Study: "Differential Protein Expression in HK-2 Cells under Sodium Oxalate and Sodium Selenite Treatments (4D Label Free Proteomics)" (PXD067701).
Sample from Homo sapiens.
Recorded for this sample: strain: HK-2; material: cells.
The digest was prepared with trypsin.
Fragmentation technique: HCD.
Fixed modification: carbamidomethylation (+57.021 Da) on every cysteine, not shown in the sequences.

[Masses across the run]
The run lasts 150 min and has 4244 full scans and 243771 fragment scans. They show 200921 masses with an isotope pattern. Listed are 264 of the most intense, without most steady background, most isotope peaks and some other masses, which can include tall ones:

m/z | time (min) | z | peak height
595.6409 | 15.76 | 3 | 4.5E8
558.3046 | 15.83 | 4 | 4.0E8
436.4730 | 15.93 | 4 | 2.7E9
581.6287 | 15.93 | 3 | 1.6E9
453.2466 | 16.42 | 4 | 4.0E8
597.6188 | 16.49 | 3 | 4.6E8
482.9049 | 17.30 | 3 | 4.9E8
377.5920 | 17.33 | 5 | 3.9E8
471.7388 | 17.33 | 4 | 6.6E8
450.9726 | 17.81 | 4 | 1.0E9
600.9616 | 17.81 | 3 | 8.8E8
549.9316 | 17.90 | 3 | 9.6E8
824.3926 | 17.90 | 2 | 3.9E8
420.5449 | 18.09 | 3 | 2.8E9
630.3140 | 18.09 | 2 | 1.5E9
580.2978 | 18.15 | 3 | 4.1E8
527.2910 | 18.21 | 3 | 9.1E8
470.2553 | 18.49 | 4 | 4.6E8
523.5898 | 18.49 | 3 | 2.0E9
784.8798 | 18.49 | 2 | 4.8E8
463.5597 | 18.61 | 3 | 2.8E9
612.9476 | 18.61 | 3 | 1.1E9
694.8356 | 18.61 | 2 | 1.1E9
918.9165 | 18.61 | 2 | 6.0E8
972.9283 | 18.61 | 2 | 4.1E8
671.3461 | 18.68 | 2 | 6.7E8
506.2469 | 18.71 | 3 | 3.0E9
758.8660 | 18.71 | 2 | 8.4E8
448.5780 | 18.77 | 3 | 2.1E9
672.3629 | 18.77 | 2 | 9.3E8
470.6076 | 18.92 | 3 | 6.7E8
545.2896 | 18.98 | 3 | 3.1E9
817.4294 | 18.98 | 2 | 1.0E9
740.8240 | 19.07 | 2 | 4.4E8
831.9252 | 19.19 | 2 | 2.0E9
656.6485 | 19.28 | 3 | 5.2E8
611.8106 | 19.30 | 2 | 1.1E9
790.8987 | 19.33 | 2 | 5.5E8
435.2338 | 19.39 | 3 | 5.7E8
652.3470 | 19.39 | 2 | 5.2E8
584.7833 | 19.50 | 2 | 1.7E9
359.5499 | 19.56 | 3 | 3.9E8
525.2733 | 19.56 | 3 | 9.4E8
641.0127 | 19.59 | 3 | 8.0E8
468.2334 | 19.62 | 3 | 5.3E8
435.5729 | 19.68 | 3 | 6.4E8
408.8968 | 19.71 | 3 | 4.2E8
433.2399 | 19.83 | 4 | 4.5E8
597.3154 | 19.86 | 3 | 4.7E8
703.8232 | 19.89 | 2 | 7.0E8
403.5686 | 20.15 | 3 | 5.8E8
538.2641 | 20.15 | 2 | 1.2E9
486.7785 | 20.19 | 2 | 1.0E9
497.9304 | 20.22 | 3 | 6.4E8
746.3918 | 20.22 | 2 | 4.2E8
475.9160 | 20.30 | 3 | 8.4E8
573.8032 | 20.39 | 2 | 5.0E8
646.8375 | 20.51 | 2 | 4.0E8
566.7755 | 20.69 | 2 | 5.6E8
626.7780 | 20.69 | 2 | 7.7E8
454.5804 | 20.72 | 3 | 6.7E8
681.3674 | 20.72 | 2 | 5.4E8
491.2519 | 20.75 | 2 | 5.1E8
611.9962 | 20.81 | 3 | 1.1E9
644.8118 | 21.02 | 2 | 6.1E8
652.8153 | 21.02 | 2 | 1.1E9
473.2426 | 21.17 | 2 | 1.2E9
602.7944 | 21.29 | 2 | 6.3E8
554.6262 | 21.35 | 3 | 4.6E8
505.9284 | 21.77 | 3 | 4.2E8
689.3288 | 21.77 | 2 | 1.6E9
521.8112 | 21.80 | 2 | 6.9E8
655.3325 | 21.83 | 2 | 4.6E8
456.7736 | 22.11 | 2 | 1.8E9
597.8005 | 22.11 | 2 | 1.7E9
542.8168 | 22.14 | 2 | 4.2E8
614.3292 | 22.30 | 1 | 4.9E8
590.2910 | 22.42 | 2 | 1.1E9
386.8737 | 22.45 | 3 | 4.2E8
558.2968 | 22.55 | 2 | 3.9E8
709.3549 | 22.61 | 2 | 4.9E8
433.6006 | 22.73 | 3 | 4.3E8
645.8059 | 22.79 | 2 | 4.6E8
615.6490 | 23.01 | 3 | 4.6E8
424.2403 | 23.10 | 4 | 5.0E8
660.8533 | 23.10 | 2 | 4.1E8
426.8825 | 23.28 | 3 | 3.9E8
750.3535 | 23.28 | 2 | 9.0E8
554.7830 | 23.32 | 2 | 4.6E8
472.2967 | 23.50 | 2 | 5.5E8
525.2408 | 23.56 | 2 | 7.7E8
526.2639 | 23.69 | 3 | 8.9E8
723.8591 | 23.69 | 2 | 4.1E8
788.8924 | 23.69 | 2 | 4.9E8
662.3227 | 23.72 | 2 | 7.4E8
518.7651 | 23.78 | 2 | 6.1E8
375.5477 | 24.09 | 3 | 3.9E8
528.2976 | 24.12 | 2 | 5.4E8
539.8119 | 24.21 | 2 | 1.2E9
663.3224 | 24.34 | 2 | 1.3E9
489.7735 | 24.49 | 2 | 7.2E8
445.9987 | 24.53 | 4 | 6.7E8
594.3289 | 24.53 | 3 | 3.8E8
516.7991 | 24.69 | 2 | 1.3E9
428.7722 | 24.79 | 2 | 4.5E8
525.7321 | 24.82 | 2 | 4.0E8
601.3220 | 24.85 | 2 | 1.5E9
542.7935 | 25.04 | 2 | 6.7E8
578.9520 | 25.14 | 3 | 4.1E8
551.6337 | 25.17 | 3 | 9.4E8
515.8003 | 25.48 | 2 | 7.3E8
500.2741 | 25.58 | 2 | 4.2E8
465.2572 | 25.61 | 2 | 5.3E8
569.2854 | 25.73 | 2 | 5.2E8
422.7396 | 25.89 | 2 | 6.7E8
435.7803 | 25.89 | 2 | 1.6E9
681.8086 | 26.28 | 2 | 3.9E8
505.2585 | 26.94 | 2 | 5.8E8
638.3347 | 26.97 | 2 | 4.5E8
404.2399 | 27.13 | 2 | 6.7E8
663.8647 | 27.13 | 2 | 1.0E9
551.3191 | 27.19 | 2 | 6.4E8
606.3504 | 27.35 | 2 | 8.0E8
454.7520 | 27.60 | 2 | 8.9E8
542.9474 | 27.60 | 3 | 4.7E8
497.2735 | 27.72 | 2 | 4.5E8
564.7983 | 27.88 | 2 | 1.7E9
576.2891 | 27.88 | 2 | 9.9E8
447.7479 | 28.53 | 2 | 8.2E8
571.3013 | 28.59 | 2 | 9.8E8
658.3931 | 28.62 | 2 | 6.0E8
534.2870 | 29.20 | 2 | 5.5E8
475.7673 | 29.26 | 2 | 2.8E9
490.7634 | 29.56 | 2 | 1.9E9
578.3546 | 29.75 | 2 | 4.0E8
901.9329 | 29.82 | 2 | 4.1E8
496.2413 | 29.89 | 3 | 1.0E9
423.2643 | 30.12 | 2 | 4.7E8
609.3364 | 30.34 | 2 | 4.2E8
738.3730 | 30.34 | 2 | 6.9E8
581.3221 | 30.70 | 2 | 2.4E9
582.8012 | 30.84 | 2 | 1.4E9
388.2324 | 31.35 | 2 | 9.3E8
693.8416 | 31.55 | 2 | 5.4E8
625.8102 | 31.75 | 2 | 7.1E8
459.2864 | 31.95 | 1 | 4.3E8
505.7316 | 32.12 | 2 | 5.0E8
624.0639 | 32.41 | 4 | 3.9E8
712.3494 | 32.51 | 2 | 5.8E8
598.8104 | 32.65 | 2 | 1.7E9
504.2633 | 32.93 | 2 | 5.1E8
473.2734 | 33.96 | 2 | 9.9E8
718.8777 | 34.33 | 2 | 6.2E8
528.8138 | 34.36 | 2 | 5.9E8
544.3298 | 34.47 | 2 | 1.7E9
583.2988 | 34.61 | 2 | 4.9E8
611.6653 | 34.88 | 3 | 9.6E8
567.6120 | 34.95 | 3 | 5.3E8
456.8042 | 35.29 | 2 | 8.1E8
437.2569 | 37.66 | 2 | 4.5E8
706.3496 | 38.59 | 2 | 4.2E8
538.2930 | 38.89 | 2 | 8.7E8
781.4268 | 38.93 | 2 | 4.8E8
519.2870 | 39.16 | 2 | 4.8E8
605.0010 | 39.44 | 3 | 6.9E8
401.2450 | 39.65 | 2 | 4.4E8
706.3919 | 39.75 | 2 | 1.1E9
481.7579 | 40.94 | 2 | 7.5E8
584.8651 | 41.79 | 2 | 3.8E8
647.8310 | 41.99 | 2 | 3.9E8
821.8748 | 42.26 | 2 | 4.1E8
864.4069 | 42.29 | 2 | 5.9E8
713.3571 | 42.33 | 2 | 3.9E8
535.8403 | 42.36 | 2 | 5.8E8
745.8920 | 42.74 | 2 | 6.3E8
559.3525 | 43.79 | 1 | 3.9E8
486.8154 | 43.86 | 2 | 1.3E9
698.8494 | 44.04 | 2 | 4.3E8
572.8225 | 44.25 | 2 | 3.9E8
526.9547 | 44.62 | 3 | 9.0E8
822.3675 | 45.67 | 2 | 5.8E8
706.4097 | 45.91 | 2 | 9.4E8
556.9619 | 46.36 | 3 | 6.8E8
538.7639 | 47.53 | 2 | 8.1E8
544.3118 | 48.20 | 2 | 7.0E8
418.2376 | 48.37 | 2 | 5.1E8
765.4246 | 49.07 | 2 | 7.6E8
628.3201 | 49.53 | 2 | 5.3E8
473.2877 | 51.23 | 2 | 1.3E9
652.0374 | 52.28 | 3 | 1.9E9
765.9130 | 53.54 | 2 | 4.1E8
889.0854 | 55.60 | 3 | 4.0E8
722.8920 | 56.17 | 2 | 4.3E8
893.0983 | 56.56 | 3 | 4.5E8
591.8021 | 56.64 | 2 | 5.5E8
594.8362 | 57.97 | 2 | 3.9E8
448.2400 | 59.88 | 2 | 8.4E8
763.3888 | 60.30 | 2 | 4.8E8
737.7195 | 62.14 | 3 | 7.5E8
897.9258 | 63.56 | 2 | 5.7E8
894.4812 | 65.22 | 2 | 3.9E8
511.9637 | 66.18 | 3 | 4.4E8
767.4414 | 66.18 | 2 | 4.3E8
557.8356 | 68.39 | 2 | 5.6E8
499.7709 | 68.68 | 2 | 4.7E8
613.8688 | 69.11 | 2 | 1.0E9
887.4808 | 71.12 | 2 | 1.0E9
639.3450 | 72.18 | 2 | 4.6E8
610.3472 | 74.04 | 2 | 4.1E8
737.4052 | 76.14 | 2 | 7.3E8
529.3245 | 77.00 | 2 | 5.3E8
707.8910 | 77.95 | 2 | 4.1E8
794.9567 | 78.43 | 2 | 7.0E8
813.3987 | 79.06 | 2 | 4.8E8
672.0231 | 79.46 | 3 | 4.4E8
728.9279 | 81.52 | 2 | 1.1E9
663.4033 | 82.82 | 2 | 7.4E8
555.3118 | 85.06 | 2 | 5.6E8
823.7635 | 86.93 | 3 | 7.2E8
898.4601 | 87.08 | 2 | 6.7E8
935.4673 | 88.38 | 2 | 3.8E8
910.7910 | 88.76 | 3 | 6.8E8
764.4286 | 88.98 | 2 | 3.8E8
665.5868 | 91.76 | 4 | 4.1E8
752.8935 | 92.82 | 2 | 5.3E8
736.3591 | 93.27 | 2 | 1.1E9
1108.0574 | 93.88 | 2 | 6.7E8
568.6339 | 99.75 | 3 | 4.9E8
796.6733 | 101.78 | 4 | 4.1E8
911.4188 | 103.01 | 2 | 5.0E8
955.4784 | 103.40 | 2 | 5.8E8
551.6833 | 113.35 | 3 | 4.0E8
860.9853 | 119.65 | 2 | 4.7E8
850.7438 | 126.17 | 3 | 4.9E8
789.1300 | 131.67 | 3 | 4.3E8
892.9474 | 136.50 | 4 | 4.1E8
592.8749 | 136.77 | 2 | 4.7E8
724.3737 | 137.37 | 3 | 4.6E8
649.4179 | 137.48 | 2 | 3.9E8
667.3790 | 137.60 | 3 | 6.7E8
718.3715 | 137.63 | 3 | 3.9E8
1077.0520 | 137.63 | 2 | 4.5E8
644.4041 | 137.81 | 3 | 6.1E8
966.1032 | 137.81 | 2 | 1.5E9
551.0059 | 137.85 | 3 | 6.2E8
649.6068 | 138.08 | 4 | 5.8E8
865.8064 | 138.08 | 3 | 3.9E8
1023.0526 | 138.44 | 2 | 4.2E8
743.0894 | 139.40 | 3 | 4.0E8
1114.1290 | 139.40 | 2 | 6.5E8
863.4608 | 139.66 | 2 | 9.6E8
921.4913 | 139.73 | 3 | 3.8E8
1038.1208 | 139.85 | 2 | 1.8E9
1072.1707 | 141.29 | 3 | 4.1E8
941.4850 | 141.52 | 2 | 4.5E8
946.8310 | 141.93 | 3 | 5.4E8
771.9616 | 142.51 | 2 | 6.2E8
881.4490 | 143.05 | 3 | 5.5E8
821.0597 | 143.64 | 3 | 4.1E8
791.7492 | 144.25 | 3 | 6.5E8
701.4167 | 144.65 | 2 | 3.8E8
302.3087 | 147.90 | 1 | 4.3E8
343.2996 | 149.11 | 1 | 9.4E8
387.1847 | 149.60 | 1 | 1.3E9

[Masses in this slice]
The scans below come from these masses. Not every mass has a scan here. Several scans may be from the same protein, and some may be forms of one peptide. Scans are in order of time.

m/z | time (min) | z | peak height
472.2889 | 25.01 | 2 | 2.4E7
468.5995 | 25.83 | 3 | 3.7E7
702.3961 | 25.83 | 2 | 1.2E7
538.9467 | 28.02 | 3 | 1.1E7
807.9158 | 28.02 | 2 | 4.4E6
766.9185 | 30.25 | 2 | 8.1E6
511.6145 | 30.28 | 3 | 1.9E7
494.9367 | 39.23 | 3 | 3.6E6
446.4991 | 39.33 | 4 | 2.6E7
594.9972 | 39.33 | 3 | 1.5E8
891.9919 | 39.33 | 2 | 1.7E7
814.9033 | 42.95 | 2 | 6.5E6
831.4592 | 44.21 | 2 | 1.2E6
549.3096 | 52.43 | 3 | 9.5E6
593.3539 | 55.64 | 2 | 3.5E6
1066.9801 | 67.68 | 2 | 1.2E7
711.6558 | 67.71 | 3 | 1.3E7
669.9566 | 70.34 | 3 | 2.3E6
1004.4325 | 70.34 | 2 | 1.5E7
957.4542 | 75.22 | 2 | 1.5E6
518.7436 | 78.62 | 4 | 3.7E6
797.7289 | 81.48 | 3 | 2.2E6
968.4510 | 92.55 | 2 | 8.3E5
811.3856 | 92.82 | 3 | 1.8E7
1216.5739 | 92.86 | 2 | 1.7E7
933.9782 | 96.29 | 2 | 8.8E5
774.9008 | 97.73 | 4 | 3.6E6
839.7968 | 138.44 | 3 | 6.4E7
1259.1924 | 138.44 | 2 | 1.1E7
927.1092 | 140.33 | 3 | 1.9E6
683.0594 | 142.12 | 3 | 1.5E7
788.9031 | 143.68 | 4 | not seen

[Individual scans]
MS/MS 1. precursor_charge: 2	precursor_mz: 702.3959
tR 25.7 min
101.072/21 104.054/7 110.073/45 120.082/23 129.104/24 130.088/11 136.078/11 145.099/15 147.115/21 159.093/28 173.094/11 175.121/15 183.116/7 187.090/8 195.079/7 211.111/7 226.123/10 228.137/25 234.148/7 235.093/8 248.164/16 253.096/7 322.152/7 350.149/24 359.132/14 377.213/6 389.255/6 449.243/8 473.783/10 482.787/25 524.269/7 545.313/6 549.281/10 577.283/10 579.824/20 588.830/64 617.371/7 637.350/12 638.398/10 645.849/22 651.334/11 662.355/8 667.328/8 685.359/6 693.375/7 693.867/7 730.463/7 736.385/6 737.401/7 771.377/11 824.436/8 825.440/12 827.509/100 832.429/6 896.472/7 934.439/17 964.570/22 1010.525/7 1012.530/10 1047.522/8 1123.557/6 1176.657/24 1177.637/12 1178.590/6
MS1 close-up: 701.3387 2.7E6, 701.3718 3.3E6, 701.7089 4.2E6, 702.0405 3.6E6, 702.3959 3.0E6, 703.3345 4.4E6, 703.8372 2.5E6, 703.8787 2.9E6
Peak assignments:
  110.073 Imm-H
  175.121 y1+
  211.111 b2-NH3+
  228.137 b2+
  253.096 internal DH
  350.149 internal PDH
  389.255 y3+
  473.783 y8-H2O++
  482.787 y8++
  577.283 b5+
  579.824 y10-H2O++
  588.830 y10++
  617.371 y5+
  645.849 y11++
  730.463 y6+
  827.509 y7+
  964.570 y8+
  1176.657 y10+
First choice: INPDHPIVETLR (almost certain)

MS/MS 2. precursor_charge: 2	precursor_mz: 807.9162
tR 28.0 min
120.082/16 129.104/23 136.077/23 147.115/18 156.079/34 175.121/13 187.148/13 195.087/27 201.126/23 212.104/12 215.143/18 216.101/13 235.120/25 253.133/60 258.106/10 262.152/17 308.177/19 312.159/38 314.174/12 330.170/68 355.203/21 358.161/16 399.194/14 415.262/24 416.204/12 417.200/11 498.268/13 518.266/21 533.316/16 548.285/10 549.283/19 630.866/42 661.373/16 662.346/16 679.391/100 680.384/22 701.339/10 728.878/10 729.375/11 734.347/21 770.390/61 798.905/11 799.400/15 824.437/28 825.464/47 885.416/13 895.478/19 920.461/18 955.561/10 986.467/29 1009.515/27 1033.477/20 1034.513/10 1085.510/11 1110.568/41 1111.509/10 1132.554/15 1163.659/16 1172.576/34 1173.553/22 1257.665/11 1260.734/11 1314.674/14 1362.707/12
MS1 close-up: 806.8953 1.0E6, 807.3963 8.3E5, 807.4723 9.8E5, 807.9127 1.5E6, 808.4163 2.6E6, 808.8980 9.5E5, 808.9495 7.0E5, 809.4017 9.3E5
Peak assignments:
  136.077 Imm-Y
  156.079 y1+
  187.148 a2+
  215.143 b2+
  235.120 y2-H2O+
  253.133 y2+
  312.159 b3-H2O+
  330.170 b3+
  355.203 internal PEK
  416.204 y3+
  417.200 internal TDIS
  518.266 internal PEKY
  770.390 y6+
  798.905 parent-H2O++
  799.400 parent-NH3++
  885.416 y7+
  986.467 y8+
  1172.576 y10+
  1362.707 b12+
First choice: LTDISVTDPEKYPH (almost certain)

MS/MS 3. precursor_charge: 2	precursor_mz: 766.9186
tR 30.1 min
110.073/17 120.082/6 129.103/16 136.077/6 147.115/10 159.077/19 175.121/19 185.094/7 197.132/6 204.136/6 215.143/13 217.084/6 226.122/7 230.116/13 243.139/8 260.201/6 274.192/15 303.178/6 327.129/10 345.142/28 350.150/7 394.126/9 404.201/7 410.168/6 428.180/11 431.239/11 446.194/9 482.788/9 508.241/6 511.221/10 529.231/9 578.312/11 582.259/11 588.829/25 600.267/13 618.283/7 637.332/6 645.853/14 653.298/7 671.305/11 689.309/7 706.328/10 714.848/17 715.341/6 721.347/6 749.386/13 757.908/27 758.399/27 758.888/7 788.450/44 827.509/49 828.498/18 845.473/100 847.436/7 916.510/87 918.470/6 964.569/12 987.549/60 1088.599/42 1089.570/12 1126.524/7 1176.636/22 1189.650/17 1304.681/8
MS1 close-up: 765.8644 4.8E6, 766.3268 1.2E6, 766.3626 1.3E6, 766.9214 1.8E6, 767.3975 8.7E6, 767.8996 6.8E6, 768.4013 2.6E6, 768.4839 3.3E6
Against scan 1, this peptide measures about 129.05 Da heavier. Shared peaks include that scan's y1+, y7+, y8+, y8++, y10++ and y11++. Shifted by that mass: scan 1's b5+ to 706.328 (b6+ here).
Peak assignments:
  110.073 Imm-H
  175.121 y1+
  215.143 a2+
  243.139 b2+
  350.150 internal PDH
  482.788 y8++
  588.829 y10++
  637.332 y11-NH3++
  645.853 y11++
  706.328 b6+
  757.908 parent-H2O++
  758.399 parent-NH3++
  827.509 y7+
  964.569 y8+
First choice: EINPDHPIVETLR (highly likely)

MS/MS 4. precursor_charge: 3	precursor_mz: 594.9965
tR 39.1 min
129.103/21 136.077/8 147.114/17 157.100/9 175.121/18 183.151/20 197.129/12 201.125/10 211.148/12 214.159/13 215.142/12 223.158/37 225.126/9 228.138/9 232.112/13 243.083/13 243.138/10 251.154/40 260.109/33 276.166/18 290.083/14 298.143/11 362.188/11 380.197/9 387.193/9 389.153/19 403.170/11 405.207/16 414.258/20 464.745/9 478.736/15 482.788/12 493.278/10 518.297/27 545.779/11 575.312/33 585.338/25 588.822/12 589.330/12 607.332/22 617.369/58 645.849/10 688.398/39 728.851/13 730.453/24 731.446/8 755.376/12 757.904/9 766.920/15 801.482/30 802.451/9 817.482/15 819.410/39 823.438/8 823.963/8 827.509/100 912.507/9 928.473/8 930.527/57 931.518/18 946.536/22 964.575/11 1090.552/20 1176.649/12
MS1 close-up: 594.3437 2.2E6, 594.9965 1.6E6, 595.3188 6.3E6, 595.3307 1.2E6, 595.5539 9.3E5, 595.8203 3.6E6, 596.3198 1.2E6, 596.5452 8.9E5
Compared with scan 3, this peptide measures about 250.15 Da heavier. Shared peaks include that scan's y1+, y7+, y8+, y8++, y10++ and y11++. Moved by the same mass: that scan's b2+ to 493.278 (b4+ here).
Peak assignments:
  175.121 y1+
  183.151 internal PI-CO
  197.129 internal TL-H2O
  211.148 internal PI
  215.142 internal TL
  223.158 a2+
  225.126 internal LE-H2O
  228.138 internal IN
  243.138 internal LE
  251.154 b2+
  362.188 b3-H2O+
  380.197 b3+
  414.258 y7++
  478.736 b8++
  482.788 y8++
  493.278 b4+
  518.297 y4+
  588.822 y10++
  589.330 y10++ M+1
  607.332 b5+
  617.369 y5+
  645.849 y11++
  730.453 y6+
  757.904 y13-H2O++
  766.920 y13++
  819.410 b7+
  827.509 y7+
  964.575 y8+
  1176.649 y10+
First choice: HLEINPDHPIVETLR (almost certain)

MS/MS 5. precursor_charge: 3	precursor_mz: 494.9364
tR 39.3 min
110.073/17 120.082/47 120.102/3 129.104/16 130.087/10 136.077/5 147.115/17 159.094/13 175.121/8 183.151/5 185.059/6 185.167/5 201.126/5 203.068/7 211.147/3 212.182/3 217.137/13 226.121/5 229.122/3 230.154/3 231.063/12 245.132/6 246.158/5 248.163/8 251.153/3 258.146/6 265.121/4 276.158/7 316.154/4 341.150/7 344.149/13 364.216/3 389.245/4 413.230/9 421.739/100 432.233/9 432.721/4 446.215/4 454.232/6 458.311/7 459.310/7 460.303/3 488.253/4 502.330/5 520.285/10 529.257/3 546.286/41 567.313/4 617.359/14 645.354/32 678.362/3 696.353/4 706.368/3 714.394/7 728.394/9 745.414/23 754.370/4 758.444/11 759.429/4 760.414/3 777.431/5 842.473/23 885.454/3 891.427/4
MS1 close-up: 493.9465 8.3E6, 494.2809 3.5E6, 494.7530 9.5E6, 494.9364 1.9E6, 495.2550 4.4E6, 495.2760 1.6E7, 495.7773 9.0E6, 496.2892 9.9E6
Peak assignments:
  110.073 Imm-H
  120.082 Imm-F
  129.104 y1-H2O+
  130.087 y1-NH3+
  147.115 y1+
  159.094 Imm-W
  258.146 y2-H2O+
  276.158 y2+
  316.154 internal IDS
  520.285 y4+
  678.362 b6+
  706.368 y5+
  759.429 b7-H2O+
  760.414 b7-NH3+
  777.431 b7+
First choice: KPHIDSVWPFEK (more likely than not)

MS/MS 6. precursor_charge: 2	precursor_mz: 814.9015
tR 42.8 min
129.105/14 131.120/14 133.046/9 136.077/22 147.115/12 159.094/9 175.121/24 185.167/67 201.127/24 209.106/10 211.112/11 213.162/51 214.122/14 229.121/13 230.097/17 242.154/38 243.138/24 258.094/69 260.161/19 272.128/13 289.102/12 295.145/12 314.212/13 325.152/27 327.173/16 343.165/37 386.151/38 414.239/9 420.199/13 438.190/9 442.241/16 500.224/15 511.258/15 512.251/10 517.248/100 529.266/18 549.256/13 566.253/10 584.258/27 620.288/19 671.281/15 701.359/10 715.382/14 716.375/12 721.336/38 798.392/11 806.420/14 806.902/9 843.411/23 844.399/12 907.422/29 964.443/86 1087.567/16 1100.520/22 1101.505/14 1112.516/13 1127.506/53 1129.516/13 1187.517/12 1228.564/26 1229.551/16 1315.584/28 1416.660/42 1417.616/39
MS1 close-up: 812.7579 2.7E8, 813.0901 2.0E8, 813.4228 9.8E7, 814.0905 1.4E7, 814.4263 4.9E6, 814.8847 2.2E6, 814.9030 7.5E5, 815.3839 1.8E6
Peak assignments:
  136.077 Imm-Y
  159.094 Imm-W
  175.121 y1+
  185.167 a2+
  213.162 b2+
  314.212 b3+
  549.256 y4+
  620.288 y5+
  721.336 y6+
  907.422 y7+
  964.443 y8+
  1127.506 y9+
  1228.564 y10+
  1315.584 y11+
First choice: IVTSTYGWTANMER (almost certain)

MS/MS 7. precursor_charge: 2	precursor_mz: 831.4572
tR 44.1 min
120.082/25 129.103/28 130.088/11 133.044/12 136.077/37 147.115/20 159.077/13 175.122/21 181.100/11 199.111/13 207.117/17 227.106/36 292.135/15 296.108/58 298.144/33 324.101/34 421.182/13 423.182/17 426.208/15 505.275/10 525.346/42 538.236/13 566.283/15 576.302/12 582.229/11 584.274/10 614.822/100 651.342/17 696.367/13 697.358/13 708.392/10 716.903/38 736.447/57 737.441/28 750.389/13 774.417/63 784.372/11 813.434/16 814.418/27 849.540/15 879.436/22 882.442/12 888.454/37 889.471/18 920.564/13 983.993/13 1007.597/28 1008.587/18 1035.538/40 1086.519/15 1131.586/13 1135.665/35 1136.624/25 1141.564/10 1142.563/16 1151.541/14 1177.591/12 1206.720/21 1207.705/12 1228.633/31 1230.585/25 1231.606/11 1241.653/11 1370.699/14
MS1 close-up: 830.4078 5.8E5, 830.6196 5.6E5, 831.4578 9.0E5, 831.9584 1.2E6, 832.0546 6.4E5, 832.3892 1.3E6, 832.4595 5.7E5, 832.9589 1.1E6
Peak assignments:
  129.103 y1-H2O+
  130.088 y1-NH3+
  147.115 y1+
  159.077 b2+
  525.346 y5+
  584.274 b7+
  708.392 y15-NH3++
  716.903 y15++
  736.447 y7+
  849.540 y8+
  920.564 y9+
  1007.597 y10+
  1135.665 y12+
  1206.720 y13+
First choice: SAAPEAGASALPNPPALK (almost certain)

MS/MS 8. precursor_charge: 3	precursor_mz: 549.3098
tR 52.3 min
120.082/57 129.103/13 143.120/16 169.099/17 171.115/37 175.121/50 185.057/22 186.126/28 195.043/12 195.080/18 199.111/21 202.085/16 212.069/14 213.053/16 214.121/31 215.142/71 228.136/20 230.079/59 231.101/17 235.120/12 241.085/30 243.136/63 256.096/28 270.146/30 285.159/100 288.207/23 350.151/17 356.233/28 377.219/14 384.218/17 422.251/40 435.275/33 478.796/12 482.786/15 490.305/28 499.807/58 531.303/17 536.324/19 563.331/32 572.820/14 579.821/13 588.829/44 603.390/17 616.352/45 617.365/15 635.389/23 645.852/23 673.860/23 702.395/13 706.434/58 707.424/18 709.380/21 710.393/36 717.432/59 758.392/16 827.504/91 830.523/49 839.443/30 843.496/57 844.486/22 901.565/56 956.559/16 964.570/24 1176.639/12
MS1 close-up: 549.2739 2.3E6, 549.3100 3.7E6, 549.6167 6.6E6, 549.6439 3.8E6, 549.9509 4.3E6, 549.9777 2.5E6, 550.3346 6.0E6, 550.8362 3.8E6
Against scan 3, the neutral mass is about 113.08 Da heavier. Recurring here: that scan's y1+, y7+, y8+, y8++, y10++ and y11++.
Peak assignments:
  175.121 y1+
  186.126 y3-H2O++
  215.142 a2+
  243.136 b2+
  288.207 y2+
  350.151 internal PDH
  482.786 y8++
  531.303 y9-H2O++
  579.821 y10-H2O++
  588.829 y10++
  617.365 y5+
  645.852 y11++
  702.395 y12++
  758.392 y13-NH3++
  827.504 y7+
  964.570 y8+
  1176.639 y10+
First choice: LEINPDHPIVETLR (almost certain)

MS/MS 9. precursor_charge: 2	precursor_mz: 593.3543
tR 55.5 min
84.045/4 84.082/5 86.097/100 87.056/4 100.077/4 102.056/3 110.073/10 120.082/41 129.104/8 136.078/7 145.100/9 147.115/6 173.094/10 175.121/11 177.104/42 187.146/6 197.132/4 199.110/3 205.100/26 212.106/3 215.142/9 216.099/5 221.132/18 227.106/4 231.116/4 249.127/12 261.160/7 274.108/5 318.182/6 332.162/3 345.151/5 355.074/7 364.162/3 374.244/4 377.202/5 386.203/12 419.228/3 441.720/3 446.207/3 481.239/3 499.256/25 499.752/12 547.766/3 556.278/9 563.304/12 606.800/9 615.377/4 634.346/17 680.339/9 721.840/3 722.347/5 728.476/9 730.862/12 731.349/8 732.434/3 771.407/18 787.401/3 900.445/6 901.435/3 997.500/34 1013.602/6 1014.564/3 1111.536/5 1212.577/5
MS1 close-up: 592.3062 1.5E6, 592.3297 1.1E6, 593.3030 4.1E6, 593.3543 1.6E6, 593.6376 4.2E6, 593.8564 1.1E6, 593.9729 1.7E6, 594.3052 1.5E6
Peak assignments:
  84.045 Imm-Q-NH3
  84.082 Imm-K-NH3
  86.097 Imm-L/I
  87.056 Imm-N
  129.104 y1-H2O+
  145.100 a2+
  147.115 y1+
  173.094 b2+
  212.106 b3-H2O+
  261.160 y2+
  274.108 internal TGD
  374.244 y3+
  615.377 y5+
  728.476 y6+
  1013.602 y9+
First choice: ATGDIIQIINK (more likely than not)

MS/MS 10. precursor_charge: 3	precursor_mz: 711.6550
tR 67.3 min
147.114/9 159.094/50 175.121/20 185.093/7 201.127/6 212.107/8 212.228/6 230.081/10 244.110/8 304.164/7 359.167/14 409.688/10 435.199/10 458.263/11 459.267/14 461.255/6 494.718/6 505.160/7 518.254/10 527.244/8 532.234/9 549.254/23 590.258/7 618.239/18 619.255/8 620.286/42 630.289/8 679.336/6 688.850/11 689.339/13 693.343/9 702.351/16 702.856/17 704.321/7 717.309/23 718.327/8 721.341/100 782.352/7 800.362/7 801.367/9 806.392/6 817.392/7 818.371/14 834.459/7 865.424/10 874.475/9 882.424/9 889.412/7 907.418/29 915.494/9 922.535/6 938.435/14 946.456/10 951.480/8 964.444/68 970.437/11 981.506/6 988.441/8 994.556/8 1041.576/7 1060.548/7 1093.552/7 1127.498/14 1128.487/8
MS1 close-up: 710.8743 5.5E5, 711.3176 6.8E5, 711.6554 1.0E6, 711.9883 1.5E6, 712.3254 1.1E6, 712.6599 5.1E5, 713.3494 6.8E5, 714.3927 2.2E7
Relative to scan 6, the neutral mass is about 504.15 Da heavier. The peaks in common include that scan's y1+, y4+, y5+, y6+, y7+, y8+ and y9+. Moved by the same mass: that scan's b2+ to 717.309 (b6+ here), b3+ to 818.371 (b7+ here).
Peak assignments:
  159.094 Imm-W
  175.121 y1+
  185.093 b2+
  201.127 internal VT
  244.110 internal GW
  304.164 y2+
  435.199 y3+
  505.160 b4+
  532.234 y4-NH3+
  549.254 y4+
  618.239 b5+
  620.286 y5+
  704.321 y6-NH3+
  717.309 b6+
  721.341 y6+
  800.362 b7-H2O+
  806.392 y14-NH3++
  818.371 b7+
  889.412 y7-H2O+
  907.418 y7+
  964.444 y8+
  988.441 b9-H2O+
  1127.498 y9+
First choice: SPCCIVTSTYGWTANMER (almost certain)

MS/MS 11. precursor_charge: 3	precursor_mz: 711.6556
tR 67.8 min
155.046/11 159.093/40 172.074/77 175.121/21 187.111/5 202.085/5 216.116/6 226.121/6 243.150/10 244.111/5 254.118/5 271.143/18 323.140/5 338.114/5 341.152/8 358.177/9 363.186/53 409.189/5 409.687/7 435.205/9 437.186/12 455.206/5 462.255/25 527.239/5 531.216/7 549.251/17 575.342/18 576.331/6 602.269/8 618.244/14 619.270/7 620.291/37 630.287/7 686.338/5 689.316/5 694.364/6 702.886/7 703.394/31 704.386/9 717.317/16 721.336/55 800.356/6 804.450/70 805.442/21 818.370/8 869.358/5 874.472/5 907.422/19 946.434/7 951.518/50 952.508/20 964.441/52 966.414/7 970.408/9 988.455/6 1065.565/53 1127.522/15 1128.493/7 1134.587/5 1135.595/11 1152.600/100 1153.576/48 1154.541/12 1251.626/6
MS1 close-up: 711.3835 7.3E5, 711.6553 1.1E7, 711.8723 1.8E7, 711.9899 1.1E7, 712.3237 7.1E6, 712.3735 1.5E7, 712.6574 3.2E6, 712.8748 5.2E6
The same precursor as scan 10 and at about the same time. The peaks in common include scan 10's y1+, y3+, y4+, y5+, y6+, y7+, y8+ and y9+.
Peak assignments:
  159.093 Imm-W
  175.121 y1+
  435.205 y3+
  549.251 y4+
  602.269 y5-H2O+
  618.244 b5+
  620.291 y5+
  689.316 a6+
  717.317 b6+
  721.336 y6+
  800.356 b7-H2O+
  818.370 b7+
  907.422 y7+
  946.434 y8-H2O+
  964.441 y8+
  966.414 y16-NH3++
  1127.522 y9+
First choice: SPCCIVTSTYGWTANMER (almost certain)

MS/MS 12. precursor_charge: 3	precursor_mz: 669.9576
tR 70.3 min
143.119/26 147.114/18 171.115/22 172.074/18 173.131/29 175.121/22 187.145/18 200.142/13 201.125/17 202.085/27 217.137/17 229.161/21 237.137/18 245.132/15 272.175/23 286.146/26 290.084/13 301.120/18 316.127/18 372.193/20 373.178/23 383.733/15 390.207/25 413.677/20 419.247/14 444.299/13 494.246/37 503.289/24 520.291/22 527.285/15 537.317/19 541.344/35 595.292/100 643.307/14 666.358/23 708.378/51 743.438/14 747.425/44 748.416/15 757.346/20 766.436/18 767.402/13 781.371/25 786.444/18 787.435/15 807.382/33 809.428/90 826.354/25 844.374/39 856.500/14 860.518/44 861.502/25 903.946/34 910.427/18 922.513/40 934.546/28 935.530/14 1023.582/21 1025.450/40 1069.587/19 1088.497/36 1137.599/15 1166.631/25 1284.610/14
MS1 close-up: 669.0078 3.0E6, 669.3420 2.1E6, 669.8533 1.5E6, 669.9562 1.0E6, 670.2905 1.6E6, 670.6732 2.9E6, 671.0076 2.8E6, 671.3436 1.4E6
Peak assignments:
  147.114 y1+
  172.074 b2+
  301.120 b3+
  372.193 y3-H2O+
  373.178 y3-NH3+
  390.207 y3+
  503.289 y4+
  666.358 y5+
  781.371 y6+
  910.427 y7+
  1025.450 y8+
First choice: GNEFFCEVDEDYIQDK (highly likely)
Looks chimeric with: VHYENNSPFLTITSMTR, 3+, precursor 670.67. Ions: y1+ 175.121, b2+ 237.137, y4+ 494.246, y5+ 595.292, y6+ 708.378, y7+ 809.428, b7+ 844.374, y8+ 922.513, y9+ 1069.587, b9+ 1088.497, y10+ 1166.631

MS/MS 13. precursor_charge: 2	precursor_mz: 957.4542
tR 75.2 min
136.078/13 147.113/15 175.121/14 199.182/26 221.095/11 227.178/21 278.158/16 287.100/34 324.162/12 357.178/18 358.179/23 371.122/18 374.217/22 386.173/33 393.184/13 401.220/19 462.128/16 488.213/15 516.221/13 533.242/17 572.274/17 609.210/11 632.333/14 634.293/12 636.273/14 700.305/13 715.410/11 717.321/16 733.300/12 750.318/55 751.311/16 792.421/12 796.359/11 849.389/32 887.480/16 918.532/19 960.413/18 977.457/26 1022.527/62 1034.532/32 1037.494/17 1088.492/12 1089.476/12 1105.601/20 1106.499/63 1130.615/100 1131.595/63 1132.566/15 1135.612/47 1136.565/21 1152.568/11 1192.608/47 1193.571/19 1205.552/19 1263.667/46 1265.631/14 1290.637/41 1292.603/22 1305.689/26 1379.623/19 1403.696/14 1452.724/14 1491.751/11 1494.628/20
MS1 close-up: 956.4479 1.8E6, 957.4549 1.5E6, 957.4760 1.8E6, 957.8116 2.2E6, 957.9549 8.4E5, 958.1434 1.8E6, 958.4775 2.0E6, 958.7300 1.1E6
Peak assignments:
  175.121 y1+
  401.220 y3+
  462.128 b4+
  609.210 b5+
  715.410 y6+
  887.480 y8+
  1034.532 y9+
  1192.608 y11+
  1305.689 y12+
  1452.724 y13+
First choice: DDCAFLSAFGDVSKPER (highly likely)

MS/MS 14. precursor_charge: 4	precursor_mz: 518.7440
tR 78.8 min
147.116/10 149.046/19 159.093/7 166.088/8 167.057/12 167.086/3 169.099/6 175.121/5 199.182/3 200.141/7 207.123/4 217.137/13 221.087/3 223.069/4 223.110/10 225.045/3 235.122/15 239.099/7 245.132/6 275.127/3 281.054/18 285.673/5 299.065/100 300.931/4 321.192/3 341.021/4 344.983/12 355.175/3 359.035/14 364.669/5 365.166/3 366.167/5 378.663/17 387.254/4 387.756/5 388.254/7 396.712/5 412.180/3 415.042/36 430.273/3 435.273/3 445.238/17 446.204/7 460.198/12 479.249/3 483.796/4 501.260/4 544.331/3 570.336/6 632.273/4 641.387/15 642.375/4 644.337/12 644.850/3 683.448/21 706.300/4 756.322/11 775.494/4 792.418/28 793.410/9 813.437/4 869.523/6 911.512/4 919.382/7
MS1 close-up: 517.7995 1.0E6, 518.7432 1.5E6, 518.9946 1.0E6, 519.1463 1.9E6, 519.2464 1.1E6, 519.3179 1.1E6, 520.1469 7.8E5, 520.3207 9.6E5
Peak assignments:
  166.088 y1+
  275.127 b2+
  378.663 b7++
  412.180 b3+
  460.198 b8++
  632.273 b12-H2O++
  644.337 y5+
  756.322 b7+
  919.382 b8+
First choice: HHHTDGAYFGTGFPHMLF (more likely than not)

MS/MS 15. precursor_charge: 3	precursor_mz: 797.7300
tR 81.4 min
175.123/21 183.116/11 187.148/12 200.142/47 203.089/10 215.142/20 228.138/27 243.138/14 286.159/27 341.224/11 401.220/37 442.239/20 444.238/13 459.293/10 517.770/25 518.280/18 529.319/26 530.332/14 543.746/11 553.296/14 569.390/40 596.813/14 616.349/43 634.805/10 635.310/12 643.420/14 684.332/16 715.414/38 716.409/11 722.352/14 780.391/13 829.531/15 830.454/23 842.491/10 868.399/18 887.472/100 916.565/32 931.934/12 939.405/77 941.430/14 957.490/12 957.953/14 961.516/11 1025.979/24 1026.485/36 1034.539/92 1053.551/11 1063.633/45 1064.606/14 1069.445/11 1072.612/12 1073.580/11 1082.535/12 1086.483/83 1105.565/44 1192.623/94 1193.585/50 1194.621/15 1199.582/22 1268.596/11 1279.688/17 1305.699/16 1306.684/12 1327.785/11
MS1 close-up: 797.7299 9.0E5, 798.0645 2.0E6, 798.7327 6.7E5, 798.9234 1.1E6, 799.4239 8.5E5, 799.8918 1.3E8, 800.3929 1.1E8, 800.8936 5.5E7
Relative to scan 13, this peptide measures about 477.27 Da heavier. Shared peaks include scan 13's y1+, y3+, y6+, y8+, y9+, y11+ and y12+. Shifted by that mass: that scan's b4+ to 939.405 (b8+ here), b5+ to 1086.483 (b9+ here).
Peak assignments:
  175.123 y1+
  200.142 a2+
  228.138 b2+
  286.159 y2-H2O+
  341.224 b3+
  401.220 y3+
  442.239 internal SKPE
  444.238 y8++
  517.770 y9++
  529.319 y4+
  543.746 b9++
  553.296 y10++
  596.813 y11++
  616.349 y5+
  634.805 b11-H2O++
  635.310 b11-H2O++ M+1
  715.414 y6+
  830.454 y7+
  887.472 y8+
  931.934 b17++
  939.405 b8+
  1025.979 y18++
  1026.485 y18++ M+1
  1034.539 y9+
  1069.445 b9-NH3+
  1082.535 y19++
  1086.483 b9+
  1105.565 y10+
  1192.623 y11+
  1199.582 b10+
  1268.596 b11-H2O+
  1305.699 y12+
First choice: NILHDDCAFLSAFGDVSKPER (almost certain)

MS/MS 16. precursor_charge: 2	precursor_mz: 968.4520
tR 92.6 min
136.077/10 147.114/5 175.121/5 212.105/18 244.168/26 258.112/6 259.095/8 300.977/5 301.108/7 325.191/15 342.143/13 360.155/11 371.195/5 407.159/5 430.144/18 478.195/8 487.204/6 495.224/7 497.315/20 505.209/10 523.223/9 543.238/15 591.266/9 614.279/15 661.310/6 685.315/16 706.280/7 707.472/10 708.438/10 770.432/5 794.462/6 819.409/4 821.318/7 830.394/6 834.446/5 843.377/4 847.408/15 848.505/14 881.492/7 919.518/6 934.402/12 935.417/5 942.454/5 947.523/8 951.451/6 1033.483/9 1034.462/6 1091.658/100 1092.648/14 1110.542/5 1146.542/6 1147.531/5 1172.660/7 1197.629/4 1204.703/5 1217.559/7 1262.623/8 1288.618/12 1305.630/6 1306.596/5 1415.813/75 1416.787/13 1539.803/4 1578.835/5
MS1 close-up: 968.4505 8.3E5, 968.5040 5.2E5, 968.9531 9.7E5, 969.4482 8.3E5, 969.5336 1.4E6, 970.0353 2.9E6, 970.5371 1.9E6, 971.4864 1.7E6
Peak assignments:
  136.077 Imm-Y
  147.114 y1+
  244.168 y2+
  1110.542 y9+
First choice: TPDYDSFTLDSYTWPK (about even); YAGEEGMIEDM[Oxidation]KLMFR (less likely)
More than one sequence is compatible with the scan.

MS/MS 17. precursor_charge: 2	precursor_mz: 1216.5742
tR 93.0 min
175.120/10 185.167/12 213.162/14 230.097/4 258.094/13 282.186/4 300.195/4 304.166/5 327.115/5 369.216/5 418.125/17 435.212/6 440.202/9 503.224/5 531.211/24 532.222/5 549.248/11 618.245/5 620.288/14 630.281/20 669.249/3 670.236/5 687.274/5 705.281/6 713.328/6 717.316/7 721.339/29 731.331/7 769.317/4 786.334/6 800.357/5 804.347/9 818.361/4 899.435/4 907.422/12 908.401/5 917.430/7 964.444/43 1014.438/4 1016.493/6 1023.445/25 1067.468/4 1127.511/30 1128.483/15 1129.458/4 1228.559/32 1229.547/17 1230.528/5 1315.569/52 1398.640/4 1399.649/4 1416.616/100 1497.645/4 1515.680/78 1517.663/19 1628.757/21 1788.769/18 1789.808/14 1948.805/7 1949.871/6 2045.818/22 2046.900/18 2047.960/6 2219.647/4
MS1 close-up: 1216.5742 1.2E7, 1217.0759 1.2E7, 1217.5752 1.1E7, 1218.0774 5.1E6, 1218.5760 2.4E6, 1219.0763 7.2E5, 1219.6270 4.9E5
Relative to scan 11, this peptide measures about 299.19 Da heavier. Recurring here: that scan's y1+, y3+, y4+, y5+, y6+, y7+, y8+ and y9+. Moved by the same mass: scan 11's b5+ to 917.430 (b8+ here), b6+ to 1016.493 (b9+ here).
Peak assignments:
  175.120 y1+
  185.167 a2+
  213.162 b2+
  230.097 internal PC-CO
  258.094 internal PC
  282.186 b3-H2O+
  300.195 b3+
  304.166 y2+
  369.216 b4-H2O+
  418.125 internal PCC
  435.212 y3+
  531.211 internal PCCI
  532.222 y4-NH3+
  549.248 y4+
  620.288 y5+
  630.281 internal PCCIV
  721.339 y6+
  731.331 internal PCCIVT
  786.334 b7-H2O+
  804.347 b7+
  899.435 b8-H2O+
  907.422 y7+
  917.430 b8+
  964.444 y8+
  1014.438 y17-H2O++
  1016.493 b9+
  1023.445 y17++
  1127.511 y9+
  1228.559 y10+
  1315.569 y11+
  1398.640 y12-H2O+
  1399.649 y12-H2O+ M+1
  1416.616 y12+
  1515.680 y13+
  1628.757 y14+
  1788.769 y15+
  1948.805 y16+
First choice: LVSSPCCIVTSTYGWTANMER (almost certain)

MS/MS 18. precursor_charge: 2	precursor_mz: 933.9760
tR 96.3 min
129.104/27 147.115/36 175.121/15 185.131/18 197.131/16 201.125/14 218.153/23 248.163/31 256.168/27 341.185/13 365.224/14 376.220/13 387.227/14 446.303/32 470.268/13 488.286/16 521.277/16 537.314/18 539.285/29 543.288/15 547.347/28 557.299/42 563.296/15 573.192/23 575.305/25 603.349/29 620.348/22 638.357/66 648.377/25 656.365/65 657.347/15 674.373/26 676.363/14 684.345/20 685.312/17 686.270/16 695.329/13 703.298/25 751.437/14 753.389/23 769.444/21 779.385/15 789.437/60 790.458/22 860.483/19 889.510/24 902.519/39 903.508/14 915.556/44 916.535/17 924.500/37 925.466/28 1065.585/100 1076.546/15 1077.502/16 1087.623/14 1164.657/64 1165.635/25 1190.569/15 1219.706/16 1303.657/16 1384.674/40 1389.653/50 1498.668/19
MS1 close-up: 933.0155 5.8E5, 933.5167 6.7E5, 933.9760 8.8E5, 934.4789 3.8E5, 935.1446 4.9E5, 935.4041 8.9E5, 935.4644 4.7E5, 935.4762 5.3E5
Peak assignments:
  129.104 y1-H2O+
  147.115 y1+
  248.163 y2+
  376.220 y3+
  573.192 b6-NH3+
  603.349 y5+
  686.270 b7-NH3+
  703.298 b7+
  789.437 y6+
  902.519 y7+
  925.466 parent-NH3++
  1065.585 y8+
  1164.657 y9+
First choice: SGSEDNLVYIWNLQTK (almost certain)

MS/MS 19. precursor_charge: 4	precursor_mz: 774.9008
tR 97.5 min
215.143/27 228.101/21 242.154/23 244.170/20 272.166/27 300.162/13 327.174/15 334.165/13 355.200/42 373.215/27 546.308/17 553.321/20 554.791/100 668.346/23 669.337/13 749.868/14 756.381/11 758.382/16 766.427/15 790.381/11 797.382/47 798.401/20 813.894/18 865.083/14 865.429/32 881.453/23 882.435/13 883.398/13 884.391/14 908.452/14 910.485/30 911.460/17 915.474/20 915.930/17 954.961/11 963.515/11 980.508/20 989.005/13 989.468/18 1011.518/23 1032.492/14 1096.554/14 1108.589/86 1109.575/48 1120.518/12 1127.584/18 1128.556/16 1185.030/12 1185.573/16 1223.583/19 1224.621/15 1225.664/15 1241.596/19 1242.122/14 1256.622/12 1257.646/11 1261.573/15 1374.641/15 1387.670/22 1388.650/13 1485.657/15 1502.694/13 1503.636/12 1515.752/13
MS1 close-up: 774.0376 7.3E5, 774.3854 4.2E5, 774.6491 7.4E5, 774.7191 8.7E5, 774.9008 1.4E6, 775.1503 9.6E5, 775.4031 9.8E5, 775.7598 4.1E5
Peak assignments: no ion series assigned
First choice: no reliable match

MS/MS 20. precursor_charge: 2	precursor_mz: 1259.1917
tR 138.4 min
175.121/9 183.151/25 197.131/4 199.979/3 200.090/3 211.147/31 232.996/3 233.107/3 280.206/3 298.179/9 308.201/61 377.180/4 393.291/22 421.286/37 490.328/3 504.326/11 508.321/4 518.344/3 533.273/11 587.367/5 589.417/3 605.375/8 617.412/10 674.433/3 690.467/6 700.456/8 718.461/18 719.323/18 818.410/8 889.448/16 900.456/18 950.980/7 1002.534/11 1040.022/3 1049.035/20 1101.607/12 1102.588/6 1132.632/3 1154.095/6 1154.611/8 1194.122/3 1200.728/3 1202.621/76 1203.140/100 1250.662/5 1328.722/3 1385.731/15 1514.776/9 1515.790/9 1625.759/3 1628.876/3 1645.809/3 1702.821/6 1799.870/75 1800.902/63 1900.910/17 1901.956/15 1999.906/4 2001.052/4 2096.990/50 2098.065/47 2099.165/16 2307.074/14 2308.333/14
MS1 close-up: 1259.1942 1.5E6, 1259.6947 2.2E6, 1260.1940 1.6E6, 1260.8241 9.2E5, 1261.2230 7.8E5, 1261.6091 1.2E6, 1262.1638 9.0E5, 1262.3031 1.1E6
Peak assignments:
  175.121 y1+
  183.151 a2+
  197.131 internal PV
  211.147 b2+
  280.206 a3+
  298.179 internal PVT
  308.201 b3+
  377.180 y3+
  393.291 a4+
  421.286 b4+
  518.344 b5+
  533.273 y5+
  617.412 b6+
  700.456 b7-H2O+
  718.461 b7+
  719.323 y7+
  818.410 y8+
  889.448 y9+
  900.456 y19++
  950.980 y20++
  1002.534 y10+
  1040.022 y22-H2O++
  1049.035 y22++
  1101.607 y11+
  1132.632 b11+
  1154.095 y24++
  1194.122 y25-NH3++
  1202.621 y25++
  1250.662 parent-NH3++
  1328.722 y14+
  1385.731 y15+
  1514.776 y16+
  1515.790 y16+ M+1
  1628.876 b17+
  1645.809 y17+
  1702.821 y18+
  1799.870 y19+
  1900.910 y20+
First choice: LPPLPVTPGMEGAGVVIAVGEGVSDR (almost certain)

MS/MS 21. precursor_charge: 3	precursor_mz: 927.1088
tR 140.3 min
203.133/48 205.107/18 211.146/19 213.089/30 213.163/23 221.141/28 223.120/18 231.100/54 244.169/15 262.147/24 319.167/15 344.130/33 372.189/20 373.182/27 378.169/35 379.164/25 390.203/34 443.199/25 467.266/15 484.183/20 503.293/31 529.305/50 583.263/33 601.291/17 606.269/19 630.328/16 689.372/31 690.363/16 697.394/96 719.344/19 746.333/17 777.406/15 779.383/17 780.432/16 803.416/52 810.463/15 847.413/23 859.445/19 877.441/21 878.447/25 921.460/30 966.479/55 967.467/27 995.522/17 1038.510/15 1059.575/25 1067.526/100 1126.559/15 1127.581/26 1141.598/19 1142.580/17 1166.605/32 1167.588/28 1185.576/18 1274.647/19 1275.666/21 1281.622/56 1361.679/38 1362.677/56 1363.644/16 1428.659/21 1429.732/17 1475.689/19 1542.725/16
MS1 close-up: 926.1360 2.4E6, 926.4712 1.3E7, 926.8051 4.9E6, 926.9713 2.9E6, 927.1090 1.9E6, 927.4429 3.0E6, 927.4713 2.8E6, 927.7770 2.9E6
Peak assignments:
  262.147 y2+
  344.130 internal PDM
  372.189 y3-H2O+
  373.182 y3-NH3+
  379.164 internal TYN
  390.203 y3+
  443.199 internal PDMV
  484.183 b5-H2O+
  503.293 y4+
  583.263 b6-H2O+
  606.269 internal PDMVY
  689.372 y5+
  746.333 b7-H2O+
  803.416 y6+
  966.479 y7+
  1067.526 y8+
  1166.605 y9+
  1281.622 y10+
  1542.725 y12+
First choice: SAPDMVYLGAMTNFDVTYNWIQDK (highly likely)

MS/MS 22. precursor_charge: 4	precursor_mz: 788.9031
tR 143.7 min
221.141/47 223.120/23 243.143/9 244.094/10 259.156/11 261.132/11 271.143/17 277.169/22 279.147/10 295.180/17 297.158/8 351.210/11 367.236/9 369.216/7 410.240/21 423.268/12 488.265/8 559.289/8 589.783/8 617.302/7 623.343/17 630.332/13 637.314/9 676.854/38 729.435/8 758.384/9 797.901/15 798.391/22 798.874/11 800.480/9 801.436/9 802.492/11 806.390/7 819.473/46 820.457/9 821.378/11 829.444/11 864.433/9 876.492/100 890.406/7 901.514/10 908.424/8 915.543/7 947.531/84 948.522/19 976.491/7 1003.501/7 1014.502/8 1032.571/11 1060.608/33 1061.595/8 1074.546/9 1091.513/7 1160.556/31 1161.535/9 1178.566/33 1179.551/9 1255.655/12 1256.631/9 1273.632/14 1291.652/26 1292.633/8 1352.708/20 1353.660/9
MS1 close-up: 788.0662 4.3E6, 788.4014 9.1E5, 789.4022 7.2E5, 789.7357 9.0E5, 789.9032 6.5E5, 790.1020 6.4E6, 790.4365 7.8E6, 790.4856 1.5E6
Peak assignments: no ion series assigned
First choice: not identified

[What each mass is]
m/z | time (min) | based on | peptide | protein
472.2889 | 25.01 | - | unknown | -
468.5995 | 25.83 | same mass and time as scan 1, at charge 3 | INPDHPIVETLR | HSP90AB1
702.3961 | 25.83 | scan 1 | INPDHPIVETLR | HSP90AB1
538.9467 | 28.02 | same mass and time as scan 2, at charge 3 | LTDISVTDPEKYPH | LSM2
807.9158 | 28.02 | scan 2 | LTDISVTDPEKYPH | LSM2
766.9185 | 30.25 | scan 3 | EINPDHPIVETLR | HSP90AB1
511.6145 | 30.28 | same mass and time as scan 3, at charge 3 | EINPDHPIVETLR | HSP90AB1
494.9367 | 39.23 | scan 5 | KPHIDSVWPFEK (uncertain) | VAT1, if the peptide is right
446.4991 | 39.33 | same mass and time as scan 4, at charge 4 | HLEINPDHPIVETLR | HSP90AB1
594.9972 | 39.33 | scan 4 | HLEINPDHPIVETLR | HSP90AB1
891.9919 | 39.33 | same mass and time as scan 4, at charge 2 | HLEINPDHPIVETLR | HSP90AB1
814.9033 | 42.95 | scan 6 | IVTSTYGWTANMER | HSP90AB1 (or a close relative)
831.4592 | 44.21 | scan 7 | SAAPEAGASALPNPPALK | CUX1
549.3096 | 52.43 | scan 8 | LEINPDHPIVETLR | HSP90AB1
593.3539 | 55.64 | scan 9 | ATGDIIQIINK (uncertain) | MPP1, if the peptide is right
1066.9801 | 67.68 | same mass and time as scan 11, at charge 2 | SPCCIVTSTYGWTANMER | HSP90AB1 (or a close relative)
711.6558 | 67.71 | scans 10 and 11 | SPCCIVTSTYGWTANMER | HSP90AB1 (or a close relative)
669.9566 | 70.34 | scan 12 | GNEFFCEVDEDYIQDK | CSNK2B
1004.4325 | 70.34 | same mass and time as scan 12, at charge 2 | GNEFFCEVDEDYIQDK | CSNK2B
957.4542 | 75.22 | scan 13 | DDCAFLSAFGDVSKPER | ERP44
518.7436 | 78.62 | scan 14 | HHHTDGAYFGTGFPHMLF (uncertain) | CSNK2B, if the peptide is right
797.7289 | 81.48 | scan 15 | NILHDDCAFLSAFGDVSKPER | ERP44
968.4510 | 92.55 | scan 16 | TPDYDSFTLDSYTWPK (uncertain) | ME3, if the peptide is right
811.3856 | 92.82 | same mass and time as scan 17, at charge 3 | LVSSPCCIVTSTYGWTANMER | HSP90AB1
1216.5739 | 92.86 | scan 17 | LVSSPCCIVTSTYGWTANMER | HSP90AB1
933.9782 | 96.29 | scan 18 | SGSEDNLVYIWNLQTK | WDR5 (or a close relative)
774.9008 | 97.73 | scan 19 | unknown | -
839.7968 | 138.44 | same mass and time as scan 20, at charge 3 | LPPLPVTPGMEGAGVVIAVGEGVSDR | VAT1
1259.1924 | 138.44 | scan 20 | LPPLPVTPGMEGAGVVIAVGEGVSDR | VAT1
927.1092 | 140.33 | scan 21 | SAPDMVYLGAMTNFDVTYNWIQDK | ERP44
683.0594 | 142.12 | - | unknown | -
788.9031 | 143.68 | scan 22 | unknown | -

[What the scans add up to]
- Scans 1, 3, 4, 6, 8, 10, 11 and 17: 7 peptides of Heat shock protein HSP 90-beta (HSP90AB1, P08238). These scans cover residues 584-604 and 625-639 of its 724 residues. 2 of the peptides could also come from a close relative.
- Scans 13, 15 and 21: 3 peptides of Endoplasmic reticulum resident protein 44 (ERP44, Q9BS26). These scans cover residues 183-203 and 217-240 of its 406 residues.